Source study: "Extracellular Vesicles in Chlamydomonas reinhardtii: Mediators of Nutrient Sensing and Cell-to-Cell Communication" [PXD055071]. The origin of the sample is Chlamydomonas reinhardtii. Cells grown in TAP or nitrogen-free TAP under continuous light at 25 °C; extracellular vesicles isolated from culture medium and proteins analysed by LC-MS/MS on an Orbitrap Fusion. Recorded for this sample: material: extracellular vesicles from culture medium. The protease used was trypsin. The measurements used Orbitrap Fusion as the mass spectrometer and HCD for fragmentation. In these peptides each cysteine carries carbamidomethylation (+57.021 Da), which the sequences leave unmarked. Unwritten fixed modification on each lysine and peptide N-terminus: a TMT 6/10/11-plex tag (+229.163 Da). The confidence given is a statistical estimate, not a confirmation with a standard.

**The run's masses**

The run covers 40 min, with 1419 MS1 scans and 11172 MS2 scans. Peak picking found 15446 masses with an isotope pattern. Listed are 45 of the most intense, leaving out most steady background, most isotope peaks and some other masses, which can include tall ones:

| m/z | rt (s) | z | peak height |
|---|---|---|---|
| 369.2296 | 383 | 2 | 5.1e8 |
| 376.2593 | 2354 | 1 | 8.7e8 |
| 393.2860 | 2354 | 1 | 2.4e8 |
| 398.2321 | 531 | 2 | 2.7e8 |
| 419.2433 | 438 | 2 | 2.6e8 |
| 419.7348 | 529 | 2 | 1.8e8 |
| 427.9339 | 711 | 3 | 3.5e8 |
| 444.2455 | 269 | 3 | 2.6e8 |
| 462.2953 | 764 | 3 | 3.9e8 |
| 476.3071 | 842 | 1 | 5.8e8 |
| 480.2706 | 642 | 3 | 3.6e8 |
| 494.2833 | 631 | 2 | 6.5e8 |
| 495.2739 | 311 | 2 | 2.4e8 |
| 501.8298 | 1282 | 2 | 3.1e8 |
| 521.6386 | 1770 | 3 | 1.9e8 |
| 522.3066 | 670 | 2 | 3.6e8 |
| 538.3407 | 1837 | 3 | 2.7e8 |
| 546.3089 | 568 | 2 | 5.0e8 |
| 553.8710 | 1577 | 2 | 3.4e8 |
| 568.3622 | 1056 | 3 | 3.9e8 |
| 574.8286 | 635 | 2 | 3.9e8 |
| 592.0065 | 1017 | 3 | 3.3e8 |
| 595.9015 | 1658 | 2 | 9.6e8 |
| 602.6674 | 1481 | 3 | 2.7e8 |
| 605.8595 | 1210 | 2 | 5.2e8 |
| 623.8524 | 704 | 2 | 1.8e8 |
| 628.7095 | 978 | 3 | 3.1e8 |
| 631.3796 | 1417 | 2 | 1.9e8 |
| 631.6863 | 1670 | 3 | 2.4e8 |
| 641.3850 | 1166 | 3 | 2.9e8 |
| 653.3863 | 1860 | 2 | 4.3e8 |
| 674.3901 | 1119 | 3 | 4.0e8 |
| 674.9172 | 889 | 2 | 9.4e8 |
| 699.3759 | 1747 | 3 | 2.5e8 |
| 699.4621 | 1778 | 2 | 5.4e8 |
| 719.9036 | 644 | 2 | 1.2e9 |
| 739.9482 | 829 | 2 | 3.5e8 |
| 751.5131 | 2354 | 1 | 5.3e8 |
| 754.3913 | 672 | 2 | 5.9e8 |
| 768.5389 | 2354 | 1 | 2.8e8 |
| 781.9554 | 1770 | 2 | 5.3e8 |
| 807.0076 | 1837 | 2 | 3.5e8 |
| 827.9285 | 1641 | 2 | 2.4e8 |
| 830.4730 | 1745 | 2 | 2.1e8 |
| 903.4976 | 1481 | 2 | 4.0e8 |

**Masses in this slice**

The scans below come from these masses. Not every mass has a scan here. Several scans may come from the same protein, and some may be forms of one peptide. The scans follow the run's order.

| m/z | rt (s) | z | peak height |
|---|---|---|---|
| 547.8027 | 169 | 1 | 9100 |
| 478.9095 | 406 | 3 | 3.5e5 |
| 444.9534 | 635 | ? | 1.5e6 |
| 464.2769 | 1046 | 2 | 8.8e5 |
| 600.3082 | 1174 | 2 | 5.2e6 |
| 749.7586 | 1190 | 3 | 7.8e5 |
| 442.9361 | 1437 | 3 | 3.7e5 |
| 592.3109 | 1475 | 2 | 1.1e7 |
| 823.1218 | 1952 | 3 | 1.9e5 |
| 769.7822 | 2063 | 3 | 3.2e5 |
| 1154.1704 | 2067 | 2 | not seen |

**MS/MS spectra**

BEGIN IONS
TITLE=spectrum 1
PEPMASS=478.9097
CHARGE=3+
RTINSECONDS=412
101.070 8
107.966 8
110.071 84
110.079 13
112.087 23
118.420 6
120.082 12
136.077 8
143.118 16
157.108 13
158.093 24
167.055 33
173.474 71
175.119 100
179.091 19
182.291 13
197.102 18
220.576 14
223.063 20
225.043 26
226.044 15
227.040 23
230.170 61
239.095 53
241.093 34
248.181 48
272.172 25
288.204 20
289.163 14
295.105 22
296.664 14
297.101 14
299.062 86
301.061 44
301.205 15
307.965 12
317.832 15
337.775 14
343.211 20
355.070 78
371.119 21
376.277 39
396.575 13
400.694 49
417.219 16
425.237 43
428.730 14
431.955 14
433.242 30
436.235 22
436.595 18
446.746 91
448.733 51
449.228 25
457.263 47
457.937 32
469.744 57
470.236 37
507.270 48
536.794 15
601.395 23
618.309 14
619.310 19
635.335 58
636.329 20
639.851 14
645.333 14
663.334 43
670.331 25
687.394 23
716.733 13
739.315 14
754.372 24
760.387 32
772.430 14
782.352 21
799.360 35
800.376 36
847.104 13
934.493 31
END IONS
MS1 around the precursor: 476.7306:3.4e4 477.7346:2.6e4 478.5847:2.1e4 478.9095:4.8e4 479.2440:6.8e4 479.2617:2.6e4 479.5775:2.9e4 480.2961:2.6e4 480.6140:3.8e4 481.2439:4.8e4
Candidates:
* ACTTHQAFGGR | likely, 80%
* something else | unlikely, 20%
Protein: Sulfatase N-terminal domain-containing protein (CHLRE_02g085850v5, A0A2K3E0V8), if the peptide is right
Interpreted peaks: 175.12 y(1); 289.16 y(3); 436.24 y(4); 507.27 y(5); 635.34 y(6); 301.21 b(1); 663.33 b(4); 800.38 b(5); 400.69 b(5)++; 157.11 y(1)-H2O; 158.09 y(1)-NH3; 618.31 y(6)-NH3; 645.33 b(4)-H2O; 433.24 a(2); 101.07 immonium Q; 110.07 immonium H; 112.09 immonium R-NH3; 120.08 immonium F; 230.17 tag ion

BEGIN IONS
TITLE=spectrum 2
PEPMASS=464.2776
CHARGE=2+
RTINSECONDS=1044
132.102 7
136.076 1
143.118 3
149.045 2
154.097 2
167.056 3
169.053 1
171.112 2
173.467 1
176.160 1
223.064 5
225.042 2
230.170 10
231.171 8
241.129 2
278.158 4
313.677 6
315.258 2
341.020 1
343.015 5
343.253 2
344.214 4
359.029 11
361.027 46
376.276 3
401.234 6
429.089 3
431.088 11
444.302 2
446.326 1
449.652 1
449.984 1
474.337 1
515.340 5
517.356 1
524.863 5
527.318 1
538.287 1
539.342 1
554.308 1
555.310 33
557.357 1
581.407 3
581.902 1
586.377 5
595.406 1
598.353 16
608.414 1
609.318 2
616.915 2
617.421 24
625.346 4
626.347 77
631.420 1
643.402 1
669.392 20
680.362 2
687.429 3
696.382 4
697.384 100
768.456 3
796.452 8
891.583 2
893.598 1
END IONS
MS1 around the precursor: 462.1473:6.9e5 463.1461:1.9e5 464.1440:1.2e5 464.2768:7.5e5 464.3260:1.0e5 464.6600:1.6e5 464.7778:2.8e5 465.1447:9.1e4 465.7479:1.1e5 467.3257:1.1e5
Candidates: none found

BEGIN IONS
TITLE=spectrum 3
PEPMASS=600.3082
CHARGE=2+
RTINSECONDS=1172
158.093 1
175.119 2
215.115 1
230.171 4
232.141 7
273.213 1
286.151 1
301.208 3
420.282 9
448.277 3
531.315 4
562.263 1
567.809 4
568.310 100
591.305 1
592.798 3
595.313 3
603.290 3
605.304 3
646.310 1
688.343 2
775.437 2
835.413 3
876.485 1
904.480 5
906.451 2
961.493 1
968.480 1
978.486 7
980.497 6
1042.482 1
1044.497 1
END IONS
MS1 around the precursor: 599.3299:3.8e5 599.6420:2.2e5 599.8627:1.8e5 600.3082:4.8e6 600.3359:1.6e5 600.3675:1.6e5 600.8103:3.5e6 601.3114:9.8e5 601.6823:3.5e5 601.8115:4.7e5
Candidates:
* AFM[Oxidation]PFEGR | confident, 99%
Protein: Peptidase M11 gametolysin domain-containing protein (CHLRE_05g232600v5, A0A2K3DRV8)
Interpreted peaks: 175.12 y(1); 232.14 y(2); 605.30 y(5); 301.21 b(1); 448.28 b(2); 595.31 b(3); 968.48 b(6); 158.09 y(1)-NH3; 215.12 y(2)-NH3; 688.34 y(6)-CH4SO; 835.41 y(7)-CH4SO; 531.32 b(3)-CH4SO; 775.44 b(5)-CH4SO; 904.48 b(6)-CH4SO; 273.21 a(1); 420.28 a(2); 568.31 parent-CH4SO++; 591.31 parent-H2O++; 230.17 tag ion

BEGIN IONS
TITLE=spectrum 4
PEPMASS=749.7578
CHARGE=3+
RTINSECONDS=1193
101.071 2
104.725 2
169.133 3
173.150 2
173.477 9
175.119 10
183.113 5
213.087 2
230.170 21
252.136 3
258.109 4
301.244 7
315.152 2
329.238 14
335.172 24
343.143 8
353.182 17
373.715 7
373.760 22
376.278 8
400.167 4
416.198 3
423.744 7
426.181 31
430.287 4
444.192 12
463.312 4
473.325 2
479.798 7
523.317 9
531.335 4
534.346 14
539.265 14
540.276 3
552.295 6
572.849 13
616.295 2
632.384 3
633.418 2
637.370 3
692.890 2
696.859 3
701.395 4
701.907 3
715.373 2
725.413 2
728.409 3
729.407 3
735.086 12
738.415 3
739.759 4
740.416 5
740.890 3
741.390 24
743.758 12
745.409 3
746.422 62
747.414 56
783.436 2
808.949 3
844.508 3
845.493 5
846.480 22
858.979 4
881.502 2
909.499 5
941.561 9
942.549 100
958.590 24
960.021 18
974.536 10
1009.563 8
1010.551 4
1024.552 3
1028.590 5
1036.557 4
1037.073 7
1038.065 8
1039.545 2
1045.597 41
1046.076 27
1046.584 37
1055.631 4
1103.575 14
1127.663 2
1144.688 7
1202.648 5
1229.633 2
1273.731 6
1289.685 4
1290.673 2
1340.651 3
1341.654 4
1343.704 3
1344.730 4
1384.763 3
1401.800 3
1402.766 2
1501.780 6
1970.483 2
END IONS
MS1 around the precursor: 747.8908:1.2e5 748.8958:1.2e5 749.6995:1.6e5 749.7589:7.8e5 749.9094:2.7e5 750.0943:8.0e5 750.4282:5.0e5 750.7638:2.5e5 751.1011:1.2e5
Candidates:
* VTTTDVQEVSPDITKR | confident, 99%
Protein: Protein tyrosine phosphatase (CHLRE_12g524450v5, A0A2K3D4B0)
Interpreted peaks: 175.12 y(1); 633.42 y(3); 373.76 y(4)++; 958.59 y(6); 479.80 y(6)++; 523.32 y(7)++; 1144.69 y(8); 572.85 y(8)++; 1273.73 y(9); 637.37 y(9)++; 1401.80 y(10); 701.40 y(10)++; 858.98 y(13)++; 909.50 y(14)++; 960.02 y(15)++; 329.24 b(1); 430.29 b(2); 531.34 b(3); 632.38 b(4); 747.41 b(5); 846.48 b(6); 974.54 b(7); 1103.58 b(8); 1202.65 b(9); 1289.69 b(10); 1501.78 b(12); 1037.07 b(15)++; 844.51 y(5)-NH3; 941.56 y(6)-NH3; 1028.59 y(7)-NH3; 1127.66 y(8)-NH3; 1384.76 y(10)-NH3; 692.89 y(10)-NH3++; 729.41 b(5)-H2O; 301.24 a(1); 743.76 parent-H2O+++; 101.07 immonium Q; 230.17 tag ion

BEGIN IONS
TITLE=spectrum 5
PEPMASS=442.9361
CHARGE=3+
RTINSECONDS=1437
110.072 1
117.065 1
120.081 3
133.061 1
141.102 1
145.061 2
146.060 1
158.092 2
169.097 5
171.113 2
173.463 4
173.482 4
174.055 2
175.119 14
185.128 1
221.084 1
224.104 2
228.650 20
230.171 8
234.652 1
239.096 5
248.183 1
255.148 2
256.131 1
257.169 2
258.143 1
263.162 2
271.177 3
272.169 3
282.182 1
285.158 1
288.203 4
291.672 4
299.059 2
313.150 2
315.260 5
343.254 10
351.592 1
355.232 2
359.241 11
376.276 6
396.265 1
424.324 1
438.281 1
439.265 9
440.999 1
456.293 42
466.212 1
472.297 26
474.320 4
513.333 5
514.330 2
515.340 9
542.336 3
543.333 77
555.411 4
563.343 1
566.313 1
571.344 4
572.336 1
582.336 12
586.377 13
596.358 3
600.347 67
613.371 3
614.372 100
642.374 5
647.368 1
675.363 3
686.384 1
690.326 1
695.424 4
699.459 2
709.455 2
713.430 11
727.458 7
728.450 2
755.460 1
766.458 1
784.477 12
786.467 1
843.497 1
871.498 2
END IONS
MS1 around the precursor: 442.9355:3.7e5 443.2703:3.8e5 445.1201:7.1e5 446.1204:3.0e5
Candidates:
* LEAALGSPALR | confident, 99%
Protein: Saposin B-type domain-containing protein (CHLRE_05g235700v5, A8J8E3)
Interpreted peaks: 175.12 y(1); 288.20 y(2); 359.24 y(3); 456.29 y(4); 228.65 y(4)++; 272.17 y(5)++; 600.35 y(6); 713.43 y(7); 343.25 b(1); 472.30 b(2); 543.33 b(3); 614.37 b(4); 727.46 b(5); 784.48 b(6); 158.09 y(1)-NH3; 271.18 y(2)-NH3; 438.28 y(4)-H2O; 439.27 y(4)-NH3; 263.16 y(5)-H2O++; 582.34 y(6)-H2O; 291.67 y(6)-H2O++; 695.42 y(7)-H2O; 596.36 b(4)-H2O; 315.26 a(1); 515.34 a(3); 586.38 a(4); 699.46 a(5); 117.07 internal GS-CO; 141.10 internal PA-CO; 145.06 internal GS; 169.10 internal PA; 171.11 internal LG; 185.13 internal AL; 256.13 internal SPA; 258.14 internal LGS; 282.18 internal PAL; 313.15 internal GSPA; 230.17 tag ion

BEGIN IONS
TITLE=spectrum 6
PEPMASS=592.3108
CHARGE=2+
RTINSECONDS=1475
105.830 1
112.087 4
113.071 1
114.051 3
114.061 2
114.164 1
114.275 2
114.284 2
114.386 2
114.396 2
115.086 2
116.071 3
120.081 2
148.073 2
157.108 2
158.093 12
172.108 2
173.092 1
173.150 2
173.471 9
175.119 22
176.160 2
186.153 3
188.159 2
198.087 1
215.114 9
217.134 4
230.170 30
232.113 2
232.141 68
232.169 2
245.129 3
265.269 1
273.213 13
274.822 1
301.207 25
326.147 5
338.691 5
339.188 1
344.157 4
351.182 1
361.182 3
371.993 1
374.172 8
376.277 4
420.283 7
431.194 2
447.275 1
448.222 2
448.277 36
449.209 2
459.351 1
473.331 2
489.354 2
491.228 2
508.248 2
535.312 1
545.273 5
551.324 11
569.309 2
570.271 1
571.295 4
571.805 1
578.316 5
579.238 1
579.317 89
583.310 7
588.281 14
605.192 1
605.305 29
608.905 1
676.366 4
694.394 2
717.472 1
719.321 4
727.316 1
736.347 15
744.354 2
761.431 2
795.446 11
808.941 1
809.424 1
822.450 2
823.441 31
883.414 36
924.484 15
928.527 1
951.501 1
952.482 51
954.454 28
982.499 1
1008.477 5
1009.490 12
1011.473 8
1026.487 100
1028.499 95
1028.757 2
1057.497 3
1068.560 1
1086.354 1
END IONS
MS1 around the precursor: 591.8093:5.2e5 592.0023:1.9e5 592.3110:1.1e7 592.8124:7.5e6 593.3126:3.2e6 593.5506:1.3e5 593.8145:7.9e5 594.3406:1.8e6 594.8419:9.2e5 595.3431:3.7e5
Against scan 3, the neutral mass is about 15.99 Da lighter. The peaks in common include that scan's b(1), b(2), y(1), y(2) and y(5). Shifted by that mass: scan 3's b(3) to 579.32, b(6) to 952.48.
Candidates:
* AFMPFEGR | confident, 99%
Protein: Peptidase M11 gametolysin domain-containing protein (CHLRE_05g232600v5, A0A2K3DRV8)
Interpreted peaks: 175.12 y(1); 232.14 y(2); 361.18 y(3); 508.25 y(4); 605.31 y(5); 736.35 y(6); 883.41 y(7); 301.21 b(1); 448.28 b(2); 579.32 b(3); 676.37 b(4); 823.44 b(5); 952.48 b(6); 157.11 y(1)-H2O; 158.09 y(1)-NH3; 215.11 y(2)-NH3; 344.16 y(3)-NH3; 491.23 y(4)-NH3; 588.28 y(5)-NH3; 719.32 y(6)-NH3; 273.21 a(1); 420.28 a(2); 551.32 a(3); 795.45 a(5); 924.48 a(6); 583.31 parent-H2O++; 217.13 internal PF-CO; 245.13 internal PF; 374.17 internal PFE; 431.19 internal PFEG; 112.09 immonium R-NH3; 120.08 immonium F; 230.17 tag ion

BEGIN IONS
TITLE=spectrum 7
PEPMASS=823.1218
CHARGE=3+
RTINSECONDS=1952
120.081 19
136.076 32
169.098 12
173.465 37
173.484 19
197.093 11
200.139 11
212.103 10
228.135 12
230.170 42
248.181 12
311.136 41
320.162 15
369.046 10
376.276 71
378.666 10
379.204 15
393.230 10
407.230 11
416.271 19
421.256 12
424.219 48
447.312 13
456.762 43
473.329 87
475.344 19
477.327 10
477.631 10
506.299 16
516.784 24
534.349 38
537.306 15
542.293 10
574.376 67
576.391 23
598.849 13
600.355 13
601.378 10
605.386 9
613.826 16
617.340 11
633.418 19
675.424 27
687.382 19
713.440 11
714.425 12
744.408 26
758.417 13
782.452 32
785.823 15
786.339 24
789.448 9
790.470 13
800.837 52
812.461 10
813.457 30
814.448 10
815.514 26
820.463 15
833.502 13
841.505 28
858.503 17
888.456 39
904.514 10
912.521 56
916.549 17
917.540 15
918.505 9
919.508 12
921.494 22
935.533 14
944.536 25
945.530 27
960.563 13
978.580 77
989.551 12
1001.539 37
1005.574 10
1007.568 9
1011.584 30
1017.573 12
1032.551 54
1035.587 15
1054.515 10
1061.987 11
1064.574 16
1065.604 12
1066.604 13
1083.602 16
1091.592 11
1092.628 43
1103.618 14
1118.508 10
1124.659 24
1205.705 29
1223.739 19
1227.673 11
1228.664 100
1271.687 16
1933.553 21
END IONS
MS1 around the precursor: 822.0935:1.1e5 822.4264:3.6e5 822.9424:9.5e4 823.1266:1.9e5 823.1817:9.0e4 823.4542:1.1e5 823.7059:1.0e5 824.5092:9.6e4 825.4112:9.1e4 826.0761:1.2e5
Candidates:
* LEQLQQNLGNVLSQQQEIR | probable, 90%
Protein: HNH nuclease domain-containing protein (CHLRE_09g403900v5, A8J1M7)
Interpreted peaks: 888.46 y(7); 1001.54 y(8); 1271.69 y(11); 600.36 b(3); 713.44 b(4); 841.51 b(5); 1083.60 b(7); 542.29 y(9)-NH3++; 1065.60 b(7)-H2O; 230.17 tag ion; 1066.60 b(7)-H2O isotope

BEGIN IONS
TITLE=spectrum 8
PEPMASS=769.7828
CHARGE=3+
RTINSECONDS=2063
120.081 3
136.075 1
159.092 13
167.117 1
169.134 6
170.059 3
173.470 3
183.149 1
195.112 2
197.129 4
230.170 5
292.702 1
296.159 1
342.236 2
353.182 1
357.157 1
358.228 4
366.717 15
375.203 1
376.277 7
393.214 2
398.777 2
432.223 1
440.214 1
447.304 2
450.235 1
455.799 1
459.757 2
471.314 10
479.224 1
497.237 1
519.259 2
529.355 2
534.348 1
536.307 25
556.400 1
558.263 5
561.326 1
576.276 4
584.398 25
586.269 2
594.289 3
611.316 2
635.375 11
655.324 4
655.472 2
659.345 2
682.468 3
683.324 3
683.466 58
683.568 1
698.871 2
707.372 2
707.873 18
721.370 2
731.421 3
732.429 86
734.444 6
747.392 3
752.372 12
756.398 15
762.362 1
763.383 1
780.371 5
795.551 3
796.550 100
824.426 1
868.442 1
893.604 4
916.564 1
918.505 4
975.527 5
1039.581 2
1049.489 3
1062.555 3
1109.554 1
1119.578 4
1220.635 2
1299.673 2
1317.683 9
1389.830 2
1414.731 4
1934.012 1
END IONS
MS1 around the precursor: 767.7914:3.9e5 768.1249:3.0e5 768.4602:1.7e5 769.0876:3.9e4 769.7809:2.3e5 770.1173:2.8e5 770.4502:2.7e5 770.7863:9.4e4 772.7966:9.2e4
Candidates:
* QLLVLPPPTGSGWPVCK | confident, 99%
Protein: Peptidase M11 gametolysin domain-containing protein (CHLRE_05g232600v5, A0A2K3DRV8)
Interpreted peaks: 376.28 y(1); 536.31 y(2); 635.38 y(3); 732.43 y(4); 366.72 y(4)++; 918.51 y(5); 459.76 y(5)++; 975.53 y(6); 1062.56 y(7); 1119.58 y(8); 1220.64 y(9); 1317.68 y(10); 659.35 y(10)++; 1414.73 y(11); 707.87 y(11)++; 756.40 y(12)++; 358.23 b(1); 471.31 b(2); 584.40 b(3); 683.47 b(4); 796.55 b(5); 893.60 b(6); 1389.83 b(12); 1299.67 y(10)-H2O; 698.87 y(11)-H2O++; 747.39 y(12)-H2O++; 556.40 a(3); 655.47 a(4); 167.12 internal PP-CO; 169.13 internal PV-CO; 195.11 internal PP; 197.13 internal PV; 296.16 internal PPT; 353.18 internal PPTG; 357.16 internal PVC; 393.21 internal PPPT; 440.21 internal PPTGS; 450.24 internal PPPTG; 497.24 internal PPTGSG; 159.09 immonium W; 230.17 tag ion

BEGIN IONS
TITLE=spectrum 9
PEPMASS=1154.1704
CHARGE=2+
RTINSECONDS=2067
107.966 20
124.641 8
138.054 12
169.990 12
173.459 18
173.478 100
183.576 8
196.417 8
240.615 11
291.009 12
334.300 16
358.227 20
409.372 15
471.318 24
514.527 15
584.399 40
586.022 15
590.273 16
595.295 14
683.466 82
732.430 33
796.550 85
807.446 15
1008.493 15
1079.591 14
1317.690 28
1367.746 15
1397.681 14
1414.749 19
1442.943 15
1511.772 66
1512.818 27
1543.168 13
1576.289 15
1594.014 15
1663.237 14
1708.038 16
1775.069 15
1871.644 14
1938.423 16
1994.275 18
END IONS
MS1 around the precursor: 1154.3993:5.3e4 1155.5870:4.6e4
The same neutral mass as scan 8, in a different charge state and at about the same time. Shared peaks include that scan's b(1), b(2), b(3), b(4), b(5), y(4), y(10) and y(11).
Candidates:
* QLLVLPPPTGSGWPVCK | confident, 99%
Protein: Peptidase M11 gametolysin domain-containing protein (CHLRE_05g232600v5, A0A2K3DRV8)
Interpreted peaks: 732.43 y(4); 1317.69 y(10); 1414.75 y(11); 1511.77 y(12); 358.23 b(1); 471.32 b(2); 584.40 b(3); 683.47 b(4); 796.55 b(5)

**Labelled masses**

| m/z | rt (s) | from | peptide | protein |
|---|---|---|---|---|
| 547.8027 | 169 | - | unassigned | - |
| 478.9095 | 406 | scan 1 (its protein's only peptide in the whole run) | ACTTHQAFGGR (uncertain) | Sulfatase N-terminal domain-containing protein (A0A2K3E0V8), if the peptide is right (rests on one peptide) |
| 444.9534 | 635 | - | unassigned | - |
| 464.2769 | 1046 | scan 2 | unassigned | - |
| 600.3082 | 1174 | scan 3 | AFM[Oxidation]PFEGR | Peptidase M11 gametolysin domain-containing protein (A0A2K3DRV8) |
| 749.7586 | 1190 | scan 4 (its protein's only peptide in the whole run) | VTTTDVQEVSPDITKR | Protein tyrosine phosphatase (A0A2K3D4B0) (rests on one peptide) |
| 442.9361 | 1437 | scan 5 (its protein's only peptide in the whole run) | LEAALGSPALR | Saposin B-type domain-containing protein (A8J8E3) (rests on one peptide) |
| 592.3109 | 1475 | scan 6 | AFMPFEGR | Peptidase M11 gametolysin domain-containing protein (A0A2K3DRV8) |
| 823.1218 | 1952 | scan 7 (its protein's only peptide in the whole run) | LEQLQQNLGNVLSQQQEIR | HNH nuclease domain-containing protein (A8J1M7) (rests on one peptide) |
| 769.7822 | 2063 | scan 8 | QLLVLPPPTGSGWPVCK | Peptidase M11 gametolysin domain-containing protein (A0A2K3DRV8) |
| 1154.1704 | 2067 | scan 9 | QLLVLPPPTGSGWPVCK | Peptidase M11 gametolysin domain-containing protein (A0A2K3DRV8) |

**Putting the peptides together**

- Scans 3, 6, 8 and 9: 2 peptides of Peptidase M11 gametolysin domain-containing protein (CHLRE_05g232600v5, A0A2K3DRV8). These scans cover residues 8-15 and 265-281 of its 554 residues.